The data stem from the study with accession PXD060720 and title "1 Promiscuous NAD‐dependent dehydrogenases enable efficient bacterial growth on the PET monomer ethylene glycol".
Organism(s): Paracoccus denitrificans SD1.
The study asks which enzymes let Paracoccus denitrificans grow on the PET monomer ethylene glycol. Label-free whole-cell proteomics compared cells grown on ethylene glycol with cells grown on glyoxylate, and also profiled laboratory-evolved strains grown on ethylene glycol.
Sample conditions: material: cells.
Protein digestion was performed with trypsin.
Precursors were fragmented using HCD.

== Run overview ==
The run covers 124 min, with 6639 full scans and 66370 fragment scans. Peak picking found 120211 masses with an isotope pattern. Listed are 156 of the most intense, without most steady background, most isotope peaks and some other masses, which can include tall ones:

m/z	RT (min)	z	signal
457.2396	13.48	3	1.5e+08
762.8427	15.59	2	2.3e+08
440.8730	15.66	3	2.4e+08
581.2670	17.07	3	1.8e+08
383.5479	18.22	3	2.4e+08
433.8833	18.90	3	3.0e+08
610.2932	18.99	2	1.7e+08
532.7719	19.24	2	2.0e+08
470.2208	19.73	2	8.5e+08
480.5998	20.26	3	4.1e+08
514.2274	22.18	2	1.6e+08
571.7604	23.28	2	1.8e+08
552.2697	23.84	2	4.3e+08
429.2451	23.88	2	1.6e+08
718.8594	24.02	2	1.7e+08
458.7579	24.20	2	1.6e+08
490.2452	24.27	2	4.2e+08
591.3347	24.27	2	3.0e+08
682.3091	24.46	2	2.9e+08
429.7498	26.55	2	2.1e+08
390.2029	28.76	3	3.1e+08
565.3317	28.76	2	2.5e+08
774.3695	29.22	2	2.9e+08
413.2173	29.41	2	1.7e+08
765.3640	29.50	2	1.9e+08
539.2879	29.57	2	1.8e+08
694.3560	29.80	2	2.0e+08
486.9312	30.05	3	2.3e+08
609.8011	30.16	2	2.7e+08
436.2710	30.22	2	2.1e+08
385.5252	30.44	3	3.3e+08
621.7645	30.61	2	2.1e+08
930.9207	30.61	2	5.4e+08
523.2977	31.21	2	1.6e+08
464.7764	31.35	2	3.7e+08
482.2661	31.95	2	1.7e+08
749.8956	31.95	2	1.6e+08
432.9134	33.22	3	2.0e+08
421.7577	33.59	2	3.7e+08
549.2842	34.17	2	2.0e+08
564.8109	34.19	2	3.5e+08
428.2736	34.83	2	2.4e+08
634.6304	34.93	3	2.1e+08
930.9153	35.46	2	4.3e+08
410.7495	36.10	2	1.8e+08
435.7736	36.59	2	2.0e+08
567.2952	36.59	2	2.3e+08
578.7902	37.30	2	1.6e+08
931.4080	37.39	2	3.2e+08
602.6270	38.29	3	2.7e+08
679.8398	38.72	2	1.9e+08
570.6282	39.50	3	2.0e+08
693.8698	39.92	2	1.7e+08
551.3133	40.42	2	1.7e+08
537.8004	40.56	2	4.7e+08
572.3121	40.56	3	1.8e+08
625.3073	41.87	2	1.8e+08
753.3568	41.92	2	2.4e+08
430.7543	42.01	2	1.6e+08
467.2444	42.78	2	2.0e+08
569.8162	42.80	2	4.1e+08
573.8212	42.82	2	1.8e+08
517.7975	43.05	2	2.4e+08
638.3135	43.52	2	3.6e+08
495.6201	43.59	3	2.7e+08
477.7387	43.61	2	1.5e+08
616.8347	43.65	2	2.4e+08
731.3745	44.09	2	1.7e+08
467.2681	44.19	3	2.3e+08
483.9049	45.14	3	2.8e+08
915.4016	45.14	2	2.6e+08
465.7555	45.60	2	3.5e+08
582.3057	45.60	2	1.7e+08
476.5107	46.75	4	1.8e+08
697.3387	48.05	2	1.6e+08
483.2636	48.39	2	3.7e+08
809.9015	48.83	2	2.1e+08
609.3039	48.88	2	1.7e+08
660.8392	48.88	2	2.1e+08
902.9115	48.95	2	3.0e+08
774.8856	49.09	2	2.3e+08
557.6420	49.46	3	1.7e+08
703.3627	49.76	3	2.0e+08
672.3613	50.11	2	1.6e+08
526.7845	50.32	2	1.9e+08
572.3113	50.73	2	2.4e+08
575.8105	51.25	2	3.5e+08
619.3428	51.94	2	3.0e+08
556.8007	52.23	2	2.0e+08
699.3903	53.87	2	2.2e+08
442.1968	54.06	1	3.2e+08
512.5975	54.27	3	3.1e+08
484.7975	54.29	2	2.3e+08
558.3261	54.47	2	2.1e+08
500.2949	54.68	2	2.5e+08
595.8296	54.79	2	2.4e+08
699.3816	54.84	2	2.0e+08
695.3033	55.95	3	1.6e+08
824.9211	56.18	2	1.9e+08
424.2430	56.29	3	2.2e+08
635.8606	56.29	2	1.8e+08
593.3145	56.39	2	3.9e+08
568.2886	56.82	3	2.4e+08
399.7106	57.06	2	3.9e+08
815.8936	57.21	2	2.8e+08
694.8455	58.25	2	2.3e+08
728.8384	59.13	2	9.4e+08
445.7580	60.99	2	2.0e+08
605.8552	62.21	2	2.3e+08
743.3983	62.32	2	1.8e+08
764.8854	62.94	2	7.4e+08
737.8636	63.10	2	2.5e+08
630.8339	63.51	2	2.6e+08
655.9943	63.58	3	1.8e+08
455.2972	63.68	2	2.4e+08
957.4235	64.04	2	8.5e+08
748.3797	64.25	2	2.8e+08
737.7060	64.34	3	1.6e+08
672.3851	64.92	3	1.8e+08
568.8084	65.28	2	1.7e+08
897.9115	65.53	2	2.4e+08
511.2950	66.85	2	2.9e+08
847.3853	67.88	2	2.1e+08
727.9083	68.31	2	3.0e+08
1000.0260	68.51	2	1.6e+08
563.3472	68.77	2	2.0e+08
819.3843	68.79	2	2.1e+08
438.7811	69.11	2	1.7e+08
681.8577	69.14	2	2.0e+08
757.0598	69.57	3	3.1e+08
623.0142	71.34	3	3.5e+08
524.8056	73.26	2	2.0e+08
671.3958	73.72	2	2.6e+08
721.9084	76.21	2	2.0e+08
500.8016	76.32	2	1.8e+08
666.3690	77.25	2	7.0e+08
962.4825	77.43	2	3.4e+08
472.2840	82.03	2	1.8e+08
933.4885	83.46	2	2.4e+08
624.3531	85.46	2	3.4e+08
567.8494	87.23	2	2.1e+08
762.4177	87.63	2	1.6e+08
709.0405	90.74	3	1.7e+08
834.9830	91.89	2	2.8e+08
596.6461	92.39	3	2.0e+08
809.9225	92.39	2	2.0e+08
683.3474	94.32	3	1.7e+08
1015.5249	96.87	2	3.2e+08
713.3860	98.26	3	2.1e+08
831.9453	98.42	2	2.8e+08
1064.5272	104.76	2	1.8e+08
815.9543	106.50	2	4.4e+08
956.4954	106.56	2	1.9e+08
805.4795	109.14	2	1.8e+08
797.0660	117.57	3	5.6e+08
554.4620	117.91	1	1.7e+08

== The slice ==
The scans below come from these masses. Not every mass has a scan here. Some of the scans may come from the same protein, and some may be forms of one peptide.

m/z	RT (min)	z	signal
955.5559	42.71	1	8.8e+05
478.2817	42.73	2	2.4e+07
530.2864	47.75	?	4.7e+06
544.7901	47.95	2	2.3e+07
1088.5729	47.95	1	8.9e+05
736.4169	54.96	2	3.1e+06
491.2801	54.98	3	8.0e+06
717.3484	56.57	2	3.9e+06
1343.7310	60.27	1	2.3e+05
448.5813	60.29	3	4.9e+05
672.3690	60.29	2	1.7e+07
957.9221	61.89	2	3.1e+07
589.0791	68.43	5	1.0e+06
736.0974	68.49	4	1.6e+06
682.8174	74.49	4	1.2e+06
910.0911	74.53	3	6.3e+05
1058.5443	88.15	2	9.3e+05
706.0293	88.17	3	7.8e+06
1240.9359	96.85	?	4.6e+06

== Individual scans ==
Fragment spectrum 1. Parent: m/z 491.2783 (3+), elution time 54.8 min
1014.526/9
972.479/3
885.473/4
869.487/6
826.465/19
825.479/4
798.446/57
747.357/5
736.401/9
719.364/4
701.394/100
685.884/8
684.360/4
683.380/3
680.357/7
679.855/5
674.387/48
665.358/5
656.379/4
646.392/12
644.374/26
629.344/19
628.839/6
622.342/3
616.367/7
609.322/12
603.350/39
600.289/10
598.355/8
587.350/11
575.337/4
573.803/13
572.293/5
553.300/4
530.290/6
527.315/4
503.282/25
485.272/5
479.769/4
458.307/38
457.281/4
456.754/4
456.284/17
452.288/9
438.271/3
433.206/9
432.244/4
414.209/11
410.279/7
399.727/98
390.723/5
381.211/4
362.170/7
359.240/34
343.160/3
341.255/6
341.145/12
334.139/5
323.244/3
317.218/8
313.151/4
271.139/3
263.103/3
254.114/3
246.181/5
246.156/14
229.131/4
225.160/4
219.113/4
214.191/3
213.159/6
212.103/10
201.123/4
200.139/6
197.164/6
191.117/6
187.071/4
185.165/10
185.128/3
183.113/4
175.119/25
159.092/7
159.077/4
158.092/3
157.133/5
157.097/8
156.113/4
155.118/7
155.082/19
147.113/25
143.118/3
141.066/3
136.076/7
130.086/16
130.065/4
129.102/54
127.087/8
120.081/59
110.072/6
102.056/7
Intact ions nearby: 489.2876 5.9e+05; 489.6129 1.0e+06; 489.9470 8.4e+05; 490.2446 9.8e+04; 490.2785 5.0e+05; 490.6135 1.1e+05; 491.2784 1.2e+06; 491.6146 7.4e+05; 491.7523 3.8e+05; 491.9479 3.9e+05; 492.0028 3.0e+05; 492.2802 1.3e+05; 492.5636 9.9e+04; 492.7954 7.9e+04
ID: KLVDFAPGGEVIAR, 99%
From: Glyoxalase/bleomycin resistance protein/dioxygenase (Pden_4708, A1BB75)
Fragment ions:
102.056	imm E
120.081	imm F
127.087	int. PG-CO
155.082	int. PG
157.133	int. IA-CO
158.092	y1-NH3
159.077	int. GE-CO
175.119	y1
185.128	int. IA
185.165	int. LV-CO
187.071	int. GE
191.117	int. FA-CO
212.103	int. PGG
213.159	int. LV
214.191	a2
219.113	int. FA
225.160	b2-NH3
229.131	y2-NH3
246.156	y2
263.103	int. DF
323.244	b3-H2O
334.139	int. DFA
341.145	int. PGGE
341.255	b3
343.160	int. GGEV
359.240	y3
362.170	int. VDF
390.723	y8-H2O^2
399.727	y8^2
433.206	int. VDFA
438.271	b4-H2O
456.284	b4
458.307	y4
485.272	prec-H2O^3
553.300	int. PGGEVI
587.350	y5
603.350	b5
644.374	y6
646.392	a6
656.379	b6-H2O
674.387	b6
683.380	y7-H2O
701.394	y7
798.446	y8
869.487	y9
1014.526	b10

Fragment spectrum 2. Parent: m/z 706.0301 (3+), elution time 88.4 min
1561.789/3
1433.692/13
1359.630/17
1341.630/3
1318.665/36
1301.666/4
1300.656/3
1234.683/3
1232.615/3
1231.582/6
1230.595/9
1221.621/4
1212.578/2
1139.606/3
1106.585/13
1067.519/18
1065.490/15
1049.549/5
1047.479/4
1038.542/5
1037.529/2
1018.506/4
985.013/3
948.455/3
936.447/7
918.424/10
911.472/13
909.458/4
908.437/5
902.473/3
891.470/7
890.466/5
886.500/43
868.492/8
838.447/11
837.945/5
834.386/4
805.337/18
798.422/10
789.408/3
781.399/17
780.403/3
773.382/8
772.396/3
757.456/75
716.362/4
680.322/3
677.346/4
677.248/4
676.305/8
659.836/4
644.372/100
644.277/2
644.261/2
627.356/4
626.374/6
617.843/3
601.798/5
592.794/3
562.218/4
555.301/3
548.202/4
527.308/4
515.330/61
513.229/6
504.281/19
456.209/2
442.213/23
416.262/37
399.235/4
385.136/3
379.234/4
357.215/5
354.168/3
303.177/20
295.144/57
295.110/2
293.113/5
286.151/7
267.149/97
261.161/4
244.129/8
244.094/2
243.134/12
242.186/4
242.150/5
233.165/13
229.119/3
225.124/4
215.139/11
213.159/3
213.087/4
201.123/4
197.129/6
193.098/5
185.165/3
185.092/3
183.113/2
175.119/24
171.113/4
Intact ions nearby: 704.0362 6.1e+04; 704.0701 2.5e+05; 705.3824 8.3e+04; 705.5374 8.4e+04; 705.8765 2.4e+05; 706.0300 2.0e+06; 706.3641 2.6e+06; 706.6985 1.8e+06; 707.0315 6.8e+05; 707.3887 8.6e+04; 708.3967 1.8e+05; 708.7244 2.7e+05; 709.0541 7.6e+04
ID: FFFIKDPDGYEIEVLQR, 99%
From: Glyoxalase/bleomycin resistance protein/dioxygenase (Pden_4708, A1BB75)
Fragment ions:
175.119	y1
185.092	int. DP-CO
185.165	int. VL-CO
201.123	int. EV-CO
213.087	int. DP
213.159	int. VL
215.139	int. EI-CO
225.124	int. EI-H2O
229.119	int. EV
233.165	int. FI-CO
242.150	int. LQ
242.186	int. IK
243.134	int. EI
244.129	int. KD
261.161	int. FI
267.149	a2
286.151	y2-NH3
293.113	int. YE
295.144	b2
303.177	y2
357.215	int. IKD
379.234	y6^2
385.136	int. DPDG
399.235	y3-NH3
416.262	y3
442.213	b3
456.209	int. KDPD
504.281	int. FIKD
515.330	y4
555.301	b4
562.218	int. PDGYE
644.372	y5
659.836	y11^2
680.322	b11^2
757.456	y6
772.396	y13-H2O^2
780.403	b6-H2O
781.399	y13^2
798.422	b6
837.945	y14^2
868.492	y7-H2O
886.500	y7
902.473	y15-H2O^2
911.472	y15^2
985.013	y16^2
1067.519	b9
1106.585	y9
1212.578	b10-H2O
1221.621	y10
1230.595	b10
1300.656	y11-H2O
1301.666	y11-H2O iso1
1318.665	y11
1359.630	b11
1433.692	y12
1561.789	y13

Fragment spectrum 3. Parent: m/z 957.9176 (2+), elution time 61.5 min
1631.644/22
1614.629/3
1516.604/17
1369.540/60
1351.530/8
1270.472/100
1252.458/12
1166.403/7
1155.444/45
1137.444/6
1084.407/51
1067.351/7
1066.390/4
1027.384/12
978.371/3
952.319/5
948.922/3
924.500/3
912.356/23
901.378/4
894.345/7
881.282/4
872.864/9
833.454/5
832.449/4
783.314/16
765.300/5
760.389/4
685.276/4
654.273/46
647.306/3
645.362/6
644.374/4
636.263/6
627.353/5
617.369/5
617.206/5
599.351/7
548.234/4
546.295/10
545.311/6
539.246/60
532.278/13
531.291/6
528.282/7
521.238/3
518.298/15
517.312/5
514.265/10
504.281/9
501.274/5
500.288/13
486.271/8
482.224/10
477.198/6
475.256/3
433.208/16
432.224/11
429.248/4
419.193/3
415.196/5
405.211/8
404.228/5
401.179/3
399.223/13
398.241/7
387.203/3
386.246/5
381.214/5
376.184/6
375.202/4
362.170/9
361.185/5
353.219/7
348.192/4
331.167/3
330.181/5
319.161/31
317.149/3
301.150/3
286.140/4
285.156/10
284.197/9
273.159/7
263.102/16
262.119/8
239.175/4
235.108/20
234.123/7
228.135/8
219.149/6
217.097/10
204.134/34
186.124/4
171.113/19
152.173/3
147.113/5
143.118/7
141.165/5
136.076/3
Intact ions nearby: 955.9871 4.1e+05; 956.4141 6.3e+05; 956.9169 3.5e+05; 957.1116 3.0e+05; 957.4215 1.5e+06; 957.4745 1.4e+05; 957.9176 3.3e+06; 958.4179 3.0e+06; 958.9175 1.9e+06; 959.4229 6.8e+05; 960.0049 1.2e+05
ID: unassigned
Several fragments fit a peptide of similar m/z: IGLNFVDAGDEEDGYDGK (2+, m/z 957.42): y1 147.113, b2 171.113, y2 204.134, b3 284.197, y3 319.161, b4 398.241, y4 482.224, y5 539.246, b5 545.311, b6 644.374, y6 654.273, y7 783.314, y8 912.356, y9 1027.384, y10 1084.407, y11 1155.444, y12 1270.472, y13 1369.540, y14 1516.604

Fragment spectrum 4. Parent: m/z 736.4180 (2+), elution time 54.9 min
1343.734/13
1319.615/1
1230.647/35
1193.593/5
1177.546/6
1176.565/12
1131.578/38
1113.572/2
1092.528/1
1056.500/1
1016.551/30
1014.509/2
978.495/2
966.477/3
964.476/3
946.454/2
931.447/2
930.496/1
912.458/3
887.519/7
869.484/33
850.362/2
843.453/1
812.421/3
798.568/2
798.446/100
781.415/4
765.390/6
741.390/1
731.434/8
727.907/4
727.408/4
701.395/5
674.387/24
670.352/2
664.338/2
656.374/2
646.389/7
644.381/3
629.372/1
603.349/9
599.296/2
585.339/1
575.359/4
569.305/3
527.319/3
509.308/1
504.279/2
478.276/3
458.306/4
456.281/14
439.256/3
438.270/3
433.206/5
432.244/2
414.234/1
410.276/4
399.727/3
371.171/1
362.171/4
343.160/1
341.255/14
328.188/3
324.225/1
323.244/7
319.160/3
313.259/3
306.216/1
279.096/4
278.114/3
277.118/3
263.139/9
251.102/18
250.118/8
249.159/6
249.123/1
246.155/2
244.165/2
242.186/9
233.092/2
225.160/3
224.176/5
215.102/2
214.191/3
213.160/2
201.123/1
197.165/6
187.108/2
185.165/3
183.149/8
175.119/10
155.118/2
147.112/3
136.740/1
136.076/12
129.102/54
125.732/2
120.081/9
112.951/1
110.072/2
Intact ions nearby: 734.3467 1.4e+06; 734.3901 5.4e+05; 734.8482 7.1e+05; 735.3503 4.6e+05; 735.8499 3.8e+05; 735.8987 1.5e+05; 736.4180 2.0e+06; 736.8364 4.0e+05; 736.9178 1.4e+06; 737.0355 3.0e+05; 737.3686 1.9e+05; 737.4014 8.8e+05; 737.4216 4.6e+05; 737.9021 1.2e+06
Same neutral mass as scan 1, at another charge and at about the same time. The peaks in common include that scan's b6, y1, y2, y4, y7, y8, y8^2 and y9.
ID: KLVDFAPGGEVIAR, 99%
From: Glyoxalase/bleomycin resistance protein/dioxygenase (Pden_4708, A1BB75)
Fragment ions:
120.081	imm F
175.119	y1
185.165	int. LV-CO
187.108	int. VD-CO
213.160	int. LV
214.191	a2
215.102	int. VD
224.176	b2-H2O
225.160	b2-NH3
242.186	b2
246.155	y2
313.259	a3
323.244	b3-H2O
324.225	b3-NH3
328.188	int. LVD
341.255	b3
343.160	int. GGEV
362.171	int. VDF
399.727	y8^2
433.206	int. VDFA
438.270	b4-H2O
439.256	b4-NH3
456.281	b4
458.306	y4
575.359	a5
585.339	b5-H2O
603.349	b5
646.389	a6
656.374	b6-H2O
674.387	b6
701.395	y7
727.408	prec-H2O^2
727.907	prec-NH3^2
781.415	y8-NH3
798.446	y8
869.484	y9
1016.551	y10
1131.578	y11
1230.647	y12
1343.734	y13

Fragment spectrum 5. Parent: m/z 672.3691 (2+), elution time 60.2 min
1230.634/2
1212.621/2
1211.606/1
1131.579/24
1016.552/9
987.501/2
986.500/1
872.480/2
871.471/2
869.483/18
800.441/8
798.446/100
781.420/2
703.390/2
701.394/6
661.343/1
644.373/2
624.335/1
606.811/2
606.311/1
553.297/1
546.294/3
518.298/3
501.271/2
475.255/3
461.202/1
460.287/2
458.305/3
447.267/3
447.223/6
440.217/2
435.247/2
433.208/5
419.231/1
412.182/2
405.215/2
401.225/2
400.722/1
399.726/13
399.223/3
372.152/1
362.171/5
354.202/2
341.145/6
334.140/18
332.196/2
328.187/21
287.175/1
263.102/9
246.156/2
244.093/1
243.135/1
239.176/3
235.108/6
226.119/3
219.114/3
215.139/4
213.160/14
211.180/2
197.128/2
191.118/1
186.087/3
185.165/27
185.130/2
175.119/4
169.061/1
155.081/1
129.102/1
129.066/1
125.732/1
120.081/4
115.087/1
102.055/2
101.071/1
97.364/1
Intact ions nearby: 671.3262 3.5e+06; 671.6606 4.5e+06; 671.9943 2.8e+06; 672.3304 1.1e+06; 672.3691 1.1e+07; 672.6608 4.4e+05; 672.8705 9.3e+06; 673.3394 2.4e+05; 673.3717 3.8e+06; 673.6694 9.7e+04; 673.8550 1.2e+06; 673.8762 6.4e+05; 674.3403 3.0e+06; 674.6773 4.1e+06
Relative to scan 1, the neutral mass is about 128.09 Da lighter. Shared peaks include that scan's y1, y2, y4, y6, y7, y8, y8^2 and y9. Shifted by that mass: that scan's b3 to 213.160 (b2 here), b4 to 328.187 (b3 here), b5 to 475.255 (b4 here), b6 to 546.294 (b5 here).
ID: LVDFAPGGEVIAR, 99%
From: Glyoxalase/bleomycin resistance protein/dioxygenase (Pden_4708, A1BB75)
Fragment ions:
102.055	imm E
120.081	imm F
155.081	int. PG
175.119	y1
185.130	int. IA
185.165	a2
191.118	int. FA-CO
213.160	b2
219.114	int. FA
226.119	int. APG
235.108	int. DF-CO
244.093	int. GGE
246.156	y2
263.102	int. DF
328.187	b3
334.140	int. DFA
341.145	int. PGGE
362.171	int. VDF
399.223	int. GEVI
399.726	y8^2
433.208	int. VDFA
435.247	y9^2
440.217	int. PGGEV
458.305	y4
475.255	b4
518.298	a5
546.294	b5
553.297	int. PGGEVI
644.373	y6
701.394	y7
781.420	y8-NH3
798.446	y8
869.483	y9
1016.552	y10
1131.579	y11
Probably co-isolated: GQMDQQIPQDAPGWVVSR (3+, m/z 671.33): b2 186.087, y4 460.287, y6 703.390, y7 800.441, y9 986.500

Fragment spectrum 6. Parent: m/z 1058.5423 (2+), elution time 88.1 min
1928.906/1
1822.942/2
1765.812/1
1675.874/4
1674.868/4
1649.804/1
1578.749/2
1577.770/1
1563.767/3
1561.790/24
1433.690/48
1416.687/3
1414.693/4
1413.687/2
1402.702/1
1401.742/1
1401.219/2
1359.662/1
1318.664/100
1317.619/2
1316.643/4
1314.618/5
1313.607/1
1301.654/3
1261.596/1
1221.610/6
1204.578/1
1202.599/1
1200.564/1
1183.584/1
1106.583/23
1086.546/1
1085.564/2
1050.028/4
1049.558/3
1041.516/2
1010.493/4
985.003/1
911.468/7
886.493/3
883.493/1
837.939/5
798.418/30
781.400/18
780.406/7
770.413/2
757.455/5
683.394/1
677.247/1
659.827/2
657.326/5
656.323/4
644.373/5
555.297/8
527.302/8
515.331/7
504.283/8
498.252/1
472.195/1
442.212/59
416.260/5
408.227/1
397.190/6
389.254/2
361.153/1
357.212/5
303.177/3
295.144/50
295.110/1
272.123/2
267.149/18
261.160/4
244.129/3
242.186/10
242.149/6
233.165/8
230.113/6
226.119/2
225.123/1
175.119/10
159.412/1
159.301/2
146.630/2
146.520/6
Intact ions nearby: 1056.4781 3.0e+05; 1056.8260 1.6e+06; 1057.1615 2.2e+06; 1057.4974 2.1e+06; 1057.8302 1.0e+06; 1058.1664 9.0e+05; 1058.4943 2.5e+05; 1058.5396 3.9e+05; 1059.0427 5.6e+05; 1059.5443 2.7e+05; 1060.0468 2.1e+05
The same neutral mass as scan 2, at another charge and at about the same time. Recurring here: that scan's y10, y11, y12, y13, y13^2, y14^2, y15^2 and y16^2.
ID: FFFIKDPDGYEIEVLQR, 99%
From: Glyoxalase/bleomycin resistance protein/dioxygenase (Pden_4708, A1BB75)
Fragment ions:
175.119	y1
233.165	int. FI-CO
242.149	int. LQ
242.186	int. IK
244.129	int. KD
261.160	int. FI
267.149	a2
295.144	b2
303.177	y2
357.212	int. IKD
389.254	int. FIK
408.227	int. FFI
416.260	y3
442.212	b3
504.283	int. FIKD
515.331	y4
527.302	a4
555.297	b4
644.373	y5
683.394	b5
757.455	y6
780.406	b6-H2O
781.400	y13^2
798.418	b6
837.939	y14^2
886.493	y7
911.468	y15^2
985.003	y16^2
1010.493	b8
1049.558	y8
1050.028	prec-NH3^2
1106.583	y9
1204.578	y10-NH3
1221.610	y10
1318.664	y11
1433.690	y12
1561.790	y13
1674.868	y14
1675.874	y14 iso1

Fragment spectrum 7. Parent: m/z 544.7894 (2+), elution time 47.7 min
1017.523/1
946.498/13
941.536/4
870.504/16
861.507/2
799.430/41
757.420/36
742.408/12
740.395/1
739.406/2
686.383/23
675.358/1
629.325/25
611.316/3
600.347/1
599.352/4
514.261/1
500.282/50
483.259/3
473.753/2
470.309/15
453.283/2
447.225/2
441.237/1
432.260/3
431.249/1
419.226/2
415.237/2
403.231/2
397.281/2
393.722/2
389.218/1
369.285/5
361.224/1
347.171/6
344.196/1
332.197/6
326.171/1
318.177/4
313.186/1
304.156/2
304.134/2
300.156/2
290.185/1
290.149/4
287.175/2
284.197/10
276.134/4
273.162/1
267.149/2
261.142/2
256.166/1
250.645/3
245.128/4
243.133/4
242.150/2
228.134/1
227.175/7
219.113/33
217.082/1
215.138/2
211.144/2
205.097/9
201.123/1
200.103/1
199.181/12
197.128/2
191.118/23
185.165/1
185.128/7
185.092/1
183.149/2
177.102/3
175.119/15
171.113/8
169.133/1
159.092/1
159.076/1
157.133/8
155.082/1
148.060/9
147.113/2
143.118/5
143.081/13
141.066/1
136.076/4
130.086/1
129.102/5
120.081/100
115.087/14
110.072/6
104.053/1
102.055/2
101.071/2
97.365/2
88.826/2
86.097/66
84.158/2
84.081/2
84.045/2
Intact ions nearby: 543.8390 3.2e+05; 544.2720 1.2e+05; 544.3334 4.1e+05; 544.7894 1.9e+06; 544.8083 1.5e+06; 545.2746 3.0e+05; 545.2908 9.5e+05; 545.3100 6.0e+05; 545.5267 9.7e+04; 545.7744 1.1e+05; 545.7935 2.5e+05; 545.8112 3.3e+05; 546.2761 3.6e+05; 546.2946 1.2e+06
ID: AAFGLEPVER, 99%
From: Glyoxalase/bleomycin resistance protein/dioxygenase (Pden_4708, A1BB75)
Fragment ions:
84.045	imm E-H2O
86.097	imm L/I
102.055	imm E
115.087	a2
120.081	imm F
143.081	b2
143.118	int. GL-CO
169.133	int. PV-CO
171.113	int. GL
175.119	y1
177.102	int. FG-CO
197.128	int. PV
205.097	int. FG
215.138	int. LE-CO
243.133	int. LE
276.134	int. AFG
290.149	b3
300.156	int. GLE
326.171	int. EPV
347.171	b4
389.218	int. AFGL
403.231	y3
447.225	int. FGLE
473.753	y8^2
483.259	y4-NH3
500.282	y4
611.316	y5-H2O
629.325	y5
742.408	y6
799.430	y7
946.498	y8
Probably co-isolated: FAIASEPVVR (2+, m/z 544.81): b2 219.113, b3 332.197, y4 470.309, y5 599.352, y6 686.383, y7 757.420, y8 870.504, y9 941.536

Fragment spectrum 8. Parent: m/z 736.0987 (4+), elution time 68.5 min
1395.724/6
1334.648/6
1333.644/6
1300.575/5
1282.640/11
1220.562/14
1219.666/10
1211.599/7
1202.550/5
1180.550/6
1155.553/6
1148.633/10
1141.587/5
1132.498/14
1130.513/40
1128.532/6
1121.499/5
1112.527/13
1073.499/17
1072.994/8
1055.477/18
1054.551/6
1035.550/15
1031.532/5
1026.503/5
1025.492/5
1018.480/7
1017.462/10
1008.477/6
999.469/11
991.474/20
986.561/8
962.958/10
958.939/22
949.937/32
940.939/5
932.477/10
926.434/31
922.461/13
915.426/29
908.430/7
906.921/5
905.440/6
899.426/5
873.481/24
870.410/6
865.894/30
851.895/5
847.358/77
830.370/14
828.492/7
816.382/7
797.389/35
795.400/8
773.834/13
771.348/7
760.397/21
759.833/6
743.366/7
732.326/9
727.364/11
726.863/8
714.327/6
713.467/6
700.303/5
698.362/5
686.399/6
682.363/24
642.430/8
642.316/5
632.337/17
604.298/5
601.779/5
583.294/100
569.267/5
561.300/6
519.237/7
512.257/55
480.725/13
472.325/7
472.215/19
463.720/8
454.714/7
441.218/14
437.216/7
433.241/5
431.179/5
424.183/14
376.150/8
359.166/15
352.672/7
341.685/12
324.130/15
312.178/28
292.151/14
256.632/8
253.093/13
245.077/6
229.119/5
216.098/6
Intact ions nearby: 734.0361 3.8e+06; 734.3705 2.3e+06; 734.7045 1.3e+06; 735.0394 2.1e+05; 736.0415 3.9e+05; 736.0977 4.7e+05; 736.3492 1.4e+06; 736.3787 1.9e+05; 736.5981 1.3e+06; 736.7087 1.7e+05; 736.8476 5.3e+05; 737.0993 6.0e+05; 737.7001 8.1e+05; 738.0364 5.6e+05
ID: GREEPYDLGDGYGHLAVSVEDVAAEHR, 99%
From: Glyoxalase/bleomycin resistance protein/dioxygenase (Pden_4708, A1BB75)
Fragment ions:
229.119	int. DL
245.077	int. ED
256.632	y4^2
292.151	y5^2
312.178	y2
341.685	y6^2
376.150	int. PYD
424.183	b7^2
431.179	int. SVED
441.218	y3
454.714	y8-H2O^2
463.720	y8^2
472.215	b4
480.725	b8^2
512.257	y4
569.267	b5
583.294	y5
642.316	y18^3
682.363	y6
698.362	y13^2
714.327	b6-H2O
732.326	b6
773.834	b14^2
795.400	y15^2
797.389	y7
830.370	b15^2
847.358	b7
865.894	b16^2
905.440	y17^2
906.921	b17-NH3^2
908.430	y8-H2O
915.426	b17^2
926.434	y8
949.937	b18-H2O^2
958.939	b18^2
962.958	y18^2
991.474	y19^2
1008.477	b19^2
1017.462	b9
1025.492	y9
1026.503	y9 iso1
1072.994	b20^2
1073.499	b20^2 iso1
1112.527	y10
1121.499	b21-H2O^2
1130.513	b21^2
1132.498	b10
1211.599	y11
1282.640	y12
1395.724	y13
Probably co-isolated: HPLATTDYSSFLLQAQASGAK (3+, m/z 736.04): y5 433.241, y6 561.300, y7 632.337, y8 760.397, y9 873.481, b8 899.426, y10 986.561, b11 1220.562, b12 1333.644

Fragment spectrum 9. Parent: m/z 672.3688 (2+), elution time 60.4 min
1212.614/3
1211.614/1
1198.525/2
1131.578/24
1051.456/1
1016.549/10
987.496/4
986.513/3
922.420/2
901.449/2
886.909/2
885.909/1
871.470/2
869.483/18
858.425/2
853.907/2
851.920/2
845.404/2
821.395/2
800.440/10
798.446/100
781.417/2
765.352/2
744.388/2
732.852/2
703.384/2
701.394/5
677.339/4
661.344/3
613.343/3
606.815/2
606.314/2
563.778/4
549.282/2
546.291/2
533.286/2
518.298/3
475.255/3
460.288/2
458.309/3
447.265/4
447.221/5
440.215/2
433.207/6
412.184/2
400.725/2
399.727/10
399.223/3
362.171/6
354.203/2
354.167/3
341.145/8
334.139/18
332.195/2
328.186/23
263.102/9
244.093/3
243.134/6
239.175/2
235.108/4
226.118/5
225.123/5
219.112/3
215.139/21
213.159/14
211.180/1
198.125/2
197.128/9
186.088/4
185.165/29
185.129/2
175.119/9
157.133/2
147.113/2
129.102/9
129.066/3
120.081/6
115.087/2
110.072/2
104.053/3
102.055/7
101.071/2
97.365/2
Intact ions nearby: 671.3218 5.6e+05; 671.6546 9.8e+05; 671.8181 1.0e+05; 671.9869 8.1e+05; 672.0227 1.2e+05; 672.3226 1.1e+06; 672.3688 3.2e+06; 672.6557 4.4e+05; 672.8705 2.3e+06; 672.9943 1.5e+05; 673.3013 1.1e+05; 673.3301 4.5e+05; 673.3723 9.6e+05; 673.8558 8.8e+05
The same precursor as scan 5 and at about the same time. The peaks in common include scan 5's y1, y4, y7, y8, y8^2, y9, y10 and y11.
ID: LVDFAPGGEVIAR, 99%
From: Glyoxalase/bleomycin resistance protein/dioxygenase (Pden_4708, A1BB75)
Fragment ions:
102.055	imm E
120.081	imm F
157.133	int. IA-CO
175.119	y1
185.129	int. IA
185.165	a2
213.159	b2
219.112	int. FA
226.118	int. APG
235.108	int. DF-CO
244.093	int. GGE
263.102	int. DF
328.186	b3
334.139	int. DFA
341.145	int. PGGE
362.171	int. VDF
399.223	int. GEVI
399.727	y8^2
433.207	int. VDFA
440.215	int. PGGEV
458.309	y4
475.255	b4
518.298	a5
546.291	b5
606.815	y12-H2O^2
701.394	y7
781.417	y8-NH3
798.446	y8
869.483	y9
1016.549	y10
1131.578	y11
Probably co-isolated: GQMDQQIPQDAPGWVVSR (3+, m/z 671.33): b2 186.088, y4 460.288, y6 703.384, y7 800.440, y11 1211.614

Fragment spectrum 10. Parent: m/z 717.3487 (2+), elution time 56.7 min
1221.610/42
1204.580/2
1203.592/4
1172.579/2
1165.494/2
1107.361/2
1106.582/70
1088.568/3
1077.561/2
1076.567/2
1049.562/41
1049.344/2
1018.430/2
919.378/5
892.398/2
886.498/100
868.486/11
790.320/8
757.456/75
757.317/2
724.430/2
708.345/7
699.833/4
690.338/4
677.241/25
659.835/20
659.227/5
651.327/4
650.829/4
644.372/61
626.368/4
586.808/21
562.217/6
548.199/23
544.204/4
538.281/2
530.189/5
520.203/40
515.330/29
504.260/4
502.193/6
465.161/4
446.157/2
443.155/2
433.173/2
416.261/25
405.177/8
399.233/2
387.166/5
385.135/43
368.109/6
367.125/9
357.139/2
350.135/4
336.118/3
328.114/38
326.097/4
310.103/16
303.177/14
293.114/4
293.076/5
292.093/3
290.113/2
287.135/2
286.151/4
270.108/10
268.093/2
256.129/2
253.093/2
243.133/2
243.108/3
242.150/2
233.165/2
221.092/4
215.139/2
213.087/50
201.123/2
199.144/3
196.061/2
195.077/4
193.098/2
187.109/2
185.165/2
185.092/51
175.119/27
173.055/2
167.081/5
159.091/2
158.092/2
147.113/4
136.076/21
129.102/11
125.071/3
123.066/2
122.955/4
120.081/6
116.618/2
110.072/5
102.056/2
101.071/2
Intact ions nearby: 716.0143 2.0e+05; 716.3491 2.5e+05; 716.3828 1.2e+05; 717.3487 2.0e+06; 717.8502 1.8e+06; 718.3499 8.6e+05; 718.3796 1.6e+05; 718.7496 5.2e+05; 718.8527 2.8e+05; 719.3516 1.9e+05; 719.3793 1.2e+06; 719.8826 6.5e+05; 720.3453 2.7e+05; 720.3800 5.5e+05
Relative to scan 2, the neutral mass is about 682.39 Da lighter. Shared peaks include that scan's y3, y4, y5, y6, y7, y9, y10 and y11^2. Moved by the same mass: that scan's b9 to 385.135 (b4 here), b10 to 548.199 (b5 here), b11 to 677.241 (b6 here).
ID: DPDGYEIEVLQR, 99%
From: Glyoxalase/bleomycin resistance protein/dioxygenase (Pden_4708, A1BB75)
Fragment ions:
101.071	imm Q
102.056	imm E
136.076	imm Y
158.092	y1-NH3
173.055	int. DG
175.119	y1
185.092	a2
193.098	int. GY-CO
195.077	b2-H2O
213.087	b2
215.139	int. EI-CO
221.092	int. GY
242.150	int. LQ
243.133	int. EI
270.108	int. PDG
286.151	y2-NH3
293.114	int. YE
303.177	y2
310.103	b3-H2O
328.114	b3
336.118	int. DGY
350.135	int. GYE
357.139	a4
367.125	b4-H2O
385.135	b4
399.233	y3-NH3
416.261	y3
433.173	int. PDGY
465.161	int. DGYE
515.330	y4
520.203	a5
530.189	b5-H2O
548.199	b5
562.217	int. PDGYE
626.368	y5-H2O
644.372	y5
650.829	y11-H2O^2
651.327	y11-NH3^2
659.227	b6-H2O
659.835	y11^2
677.241	b6
708.345	prec-H2O^2
757.456	y6
790.320	b7
868.486	y7-H2O
886.498	y7
1018.430	b9
1049.562	y8
1088.568	y9-H2O
1106.582	y9
1203.592	y10-H2O
1204.580	y10-NH3
1221.610	y10

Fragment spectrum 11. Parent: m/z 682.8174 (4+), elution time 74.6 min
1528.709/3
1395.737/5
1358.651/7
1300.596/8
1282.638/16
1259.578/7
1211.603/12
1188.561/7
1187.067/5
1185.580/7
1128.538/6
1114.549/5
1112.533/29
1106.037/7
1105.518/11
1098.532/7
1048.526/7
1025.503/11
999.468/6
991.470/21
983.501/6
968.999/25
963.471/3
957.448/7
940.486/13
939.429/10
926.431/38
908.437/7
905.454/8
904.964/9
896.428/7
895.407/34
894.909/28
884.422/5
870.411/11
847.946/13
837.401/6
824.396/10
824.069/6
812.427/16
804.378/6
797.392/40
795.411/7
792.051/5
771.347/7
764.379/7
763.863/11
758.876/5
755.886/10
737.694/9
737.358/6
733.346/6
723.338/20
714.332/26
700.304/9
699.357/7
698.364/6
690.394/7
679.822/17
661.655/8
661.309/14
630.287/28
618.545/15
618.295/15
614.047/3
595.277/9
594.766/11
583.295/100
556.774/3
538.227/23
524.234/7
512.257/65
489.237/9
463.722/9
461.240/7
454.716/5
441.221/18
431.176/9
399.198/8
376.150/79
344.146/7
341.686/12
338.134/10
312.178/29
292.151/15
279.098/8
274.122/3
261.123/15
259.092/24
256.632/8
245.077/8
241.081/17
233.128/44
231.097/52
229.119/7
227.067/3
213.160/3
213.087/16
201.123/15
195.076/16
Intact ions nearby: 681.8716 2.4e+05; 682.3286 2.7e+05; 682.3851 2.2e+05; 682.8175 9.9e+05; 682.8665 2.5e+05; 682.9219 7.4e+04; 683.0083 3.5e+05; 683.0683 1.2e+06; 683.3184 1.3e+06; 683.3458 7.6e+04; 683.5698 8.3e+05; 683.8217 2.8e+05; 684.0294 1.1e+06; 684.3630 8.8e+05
Against scan 8, this peptide measures about 213.13 Da lighter. Recurring here: that scan's y10, y11, y12, y13, y13^2, y15^2, y17^2 and y19^2. Shifted by that mass: that scan's b4 to 259.092 (b2 here).
ID: EEPYDLGDGYGHLAVSVEDVAAEHR, 99%
From: Glyoxalase/bleomycin resistance protein/dioxygenase (Pden_4708, A1BB75)
Fragment ions:
201.123	int. DL-CO
227.067	int. ED-H2O
229.119	int. DL
231.097	a2
233.128	int. PY-CO
241.081	b2-H2O
245.077	int. ED
256.632	y4^2
259.092	b2
261.123	int. PY
279.098	int. YD
292.151	y5^2
312.178	y2
338.134	b3-H2O
341.686	y6^2
344.146	int. VED
376.150	int. PYD
399.198	y7^2
431.176	int. SVED
441.221	y3
454.716	y8-H2O^2
463.722	y8^2
489.237	int. PYDL
512.257	y4
556.774	y10^2
583.295	y5
618.295	y23^4
618.545	y23^4 iso1
661.309	y19^3
698.364	y13^2
737.358	y21^3
737.694	y21^3 iso1
795.411	y15^2
797.392	y7
824.069	y23^3
824.396	y23^3 iso1
905.454	y17^2
926.431	y8
991.470	y19^2
1025.503	y9
1105.518	y21^2
1112.533	y10
1187.067	y22^2
1211.603	y11
1282.638	y12
1395.737	y13

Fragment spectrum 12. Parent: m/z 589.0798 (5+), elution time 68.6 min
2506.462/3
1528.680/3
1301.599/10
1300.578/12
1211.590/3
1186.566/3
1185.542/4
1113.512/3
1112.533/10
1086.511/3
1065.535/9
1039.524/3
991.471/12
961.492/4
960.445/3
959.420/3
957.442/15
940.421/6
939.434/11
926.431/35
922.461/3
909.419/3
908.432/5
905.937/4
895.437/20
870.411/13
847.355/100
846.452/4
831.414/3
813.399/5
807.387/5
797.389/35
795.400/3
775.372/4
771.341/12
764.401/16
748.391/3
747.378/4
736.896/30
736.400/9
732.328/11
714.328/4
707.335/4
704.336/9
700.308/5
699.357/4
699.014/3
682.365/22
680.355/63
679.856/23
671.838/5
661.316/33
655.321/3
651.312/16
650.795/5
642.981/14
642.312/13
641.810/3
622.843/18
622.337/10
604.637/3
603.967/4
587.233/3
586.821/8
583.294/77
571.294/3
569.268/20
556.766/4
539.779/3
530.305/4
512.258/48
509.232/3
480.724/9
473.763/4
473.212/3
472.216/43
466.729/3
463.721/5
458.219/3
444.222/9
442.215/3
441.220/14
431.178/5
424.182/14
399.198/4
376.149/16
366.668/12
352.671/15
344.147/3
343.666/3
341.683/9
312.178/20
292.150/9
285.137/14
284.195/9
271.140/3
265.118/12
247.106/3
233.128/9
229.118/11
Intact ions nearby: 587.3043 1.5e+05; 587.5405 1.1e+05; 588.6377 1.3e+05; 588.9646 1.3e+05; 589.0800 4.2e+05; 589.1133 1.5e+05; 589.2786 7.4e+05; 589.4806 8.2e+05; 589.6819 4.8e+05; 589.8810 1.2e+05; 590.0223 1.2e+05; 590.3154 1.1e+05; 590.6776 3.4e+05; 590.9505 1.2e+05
The same neutral mass as scan 8, at another charge and at about the same time. Recurring here: scan 8's y7, y8, y8^2, y10, y11, y15^2, y18^3 and y19^2.
ID: GREEPYDLGDGYGHLAVSVEDVAAEHR, 99%
From: Glyoxalase/bleomycin resistance protein/dioxygenase (Pden_4708, A1BB75)
Fragment ions:
229.118	int. DL
284.195	int. LAV
285.137	b5^2
292.150	y5^2
312.178	y2
341.683	y6^2
344.147	int. VED
366.668	b6^2
376.149	int. PYD
399.198	y7^2
424.182	b7^2
431.178	int. SVED
441.220	y3
444.222	a4
463.721	y8^2
472.216	b4
480.724	b8^2
509.232	b9^2
512.258	y4
556.766	y10^2
569.268	b5
583.294	y5
603.967	y17^3
642.312	y18^3
661.316	y19^3
682.365	y6
699.014	y20^3
704.336	a6
714.328	b6-H2O
732.328	b6
795.400	y15^2
797.389	y7
847.355	b7
908.432	y8-H2O
926.431	y8
960.445	b8
991.471	y19^2
1112.533	y10
1211.590	y11

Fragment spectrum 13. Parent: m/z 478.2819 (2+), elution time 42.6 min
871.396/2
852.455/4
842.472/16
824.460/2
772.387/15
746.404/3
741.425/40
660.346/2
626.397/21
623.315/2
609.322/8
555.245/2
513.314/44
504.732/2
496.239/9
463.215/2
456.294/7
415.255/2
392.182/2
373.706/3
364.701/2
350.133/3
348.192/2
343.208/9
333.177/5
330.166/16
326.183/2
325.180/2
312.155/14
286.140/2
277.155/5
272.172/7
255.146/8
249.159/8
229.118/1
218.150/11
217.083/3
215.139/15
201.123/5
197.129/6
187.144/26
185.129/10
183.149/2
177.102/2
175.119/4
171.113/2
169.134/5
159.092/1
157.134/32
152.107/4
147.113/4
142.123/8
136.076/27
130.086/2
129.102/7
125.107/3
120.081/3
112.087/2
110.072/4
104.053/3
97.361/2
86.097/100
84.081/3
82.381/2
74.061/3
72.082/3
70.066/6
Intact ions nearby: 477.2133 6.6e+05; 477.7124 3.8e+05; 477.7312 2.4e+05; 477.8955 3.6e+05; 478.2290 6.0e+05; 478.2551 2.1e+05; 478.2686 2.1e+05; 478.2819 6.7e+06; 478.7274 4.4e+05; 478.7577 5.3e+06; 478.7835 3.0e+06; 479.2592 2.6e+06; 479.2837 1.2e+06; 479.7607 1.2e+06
ID: LTDLGLAPR, 99%
From: Glyoxalase/bleomycin resistance protein/dioxygenase (Pden_4708, A1BB75)
Fragment ions:
70.066	imm P
74.061	imm T
86.097	imm L/I
112.087	imm R-NH3
171.113	int. LG
175.119	y1
187.144	a2
197.129	b2-H2O
201.123	int. DL-CO
215.139	b2
217.083	int. TD
229.118	int. DL
255.146	y2-NH3
272.172	y2
286.140	int. DLG
312.155	b3-H2O
326.183	y3-NH3
330.166	b3
343.208	y3
456.294	y4
513.314	y5
626.397	y6
741.425	y7
824.460	y8-H2O
842.472	y8
Probably co-isolated: ALYLYDAK (2+, m/z 478.76): y1 147.113, b2 185.129, y2 218.150, y3 333.177, b3 348.192, y4 496.239, y5 609.322, y6 772.387

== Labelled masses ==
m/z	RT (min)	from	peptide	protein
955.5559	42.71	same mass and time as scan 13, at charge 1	LTDLGLAPR	Glyoxalase/bleomycin resistance protein/dioxygenase (A1BB75)
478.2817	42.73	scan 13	LTDLGLAPR	Glyoxalase/bleomycin resistance protein/dioxygenase (A1BB75)
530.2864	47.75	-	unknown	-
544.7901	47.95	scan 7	AAFGLEPVER	Glyoxalase/bleomycin resistance protein/dioxygenase (A1BB75)
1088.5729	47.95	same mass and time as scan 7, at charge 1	AAFGLEPVER	Glyoxalase/bleomycin resistance protein/dioxygenase (A1BB75)
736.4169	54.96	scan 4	KLVDFAPGGEVIAR	Glyoxalase/bleomycin resistance protein/dioxygenase (A1BB75)
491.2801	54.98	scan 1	KLVDFAPGGEVIAR	Glyoxalase/bleomycin resistance protein/dioxygenase (A1BB75)
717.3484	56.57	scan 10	DPDGYEIEVLQR	Glyoxalase/bleomycin resistance protein/dioxygenase (A1BB75)
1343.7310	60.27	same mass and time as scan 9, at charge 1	LVDFAPGGEVIAR	Glyoxalase/bleomycin resistance protein/dioxygenase (A1BB75)
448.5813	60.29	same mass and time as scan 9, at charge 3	LVDFAPGGEVIAR	Glyoxalase/bleomycin resistance protein/dioxygenase (A1BB75)
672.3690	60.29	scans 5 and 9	LVDFAPGGEVIAR	Glyoxalase/bleomycin resistance protein/dioxygenase (A1BB75)
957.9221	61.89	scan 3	unknown	-
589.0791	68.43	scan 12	GREEPYDLGDGYGHLAVSVEDVAAEHR	Glyoxalase/bleomycin resistance protein/dioxygenase (A1BB75)
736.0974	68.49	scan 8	GREEPYDLGDGYGHLAVSVEDVAAEHR	Glyoxalase/bleomycin resistance protein/dioxygenase (A1BB75)
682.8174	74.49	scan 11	EEPYDLGDGYGHLAVSVEDVAAEHR	Glyoxalase/bleomycin resistance protein/dioxygenase (A1BB75)
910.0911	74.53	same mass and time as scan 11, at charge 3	EEPYDLGDGYGHLAVSVEDVAAEHR	Glyoxalase/bleomycin resistance protein/dioxygenase (A1BB75)
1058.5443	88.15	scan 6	FFFIKDPDGYEIEVLQR	Glyoxalase/bleomycin resistance protein/dioxygenase (A1BB75)
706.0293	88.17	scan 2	FFFIKDPDGYEIEVLQR	Glyoxalase/bleomycin resistance protein/dioxygenase (A1BB75)
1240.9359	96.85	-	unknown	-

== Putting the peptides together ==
- Scans 1, 2, 4, 5, 6, 7, 8, 9, 10, 11, 12 and 13: 8 peptides of Glyoxalase/bleomycin resistance protein/dioxygenase (Pden_4708, A1BB75). These scans cover residues 23-32, 59-85 and 87-126 of its 131 residues.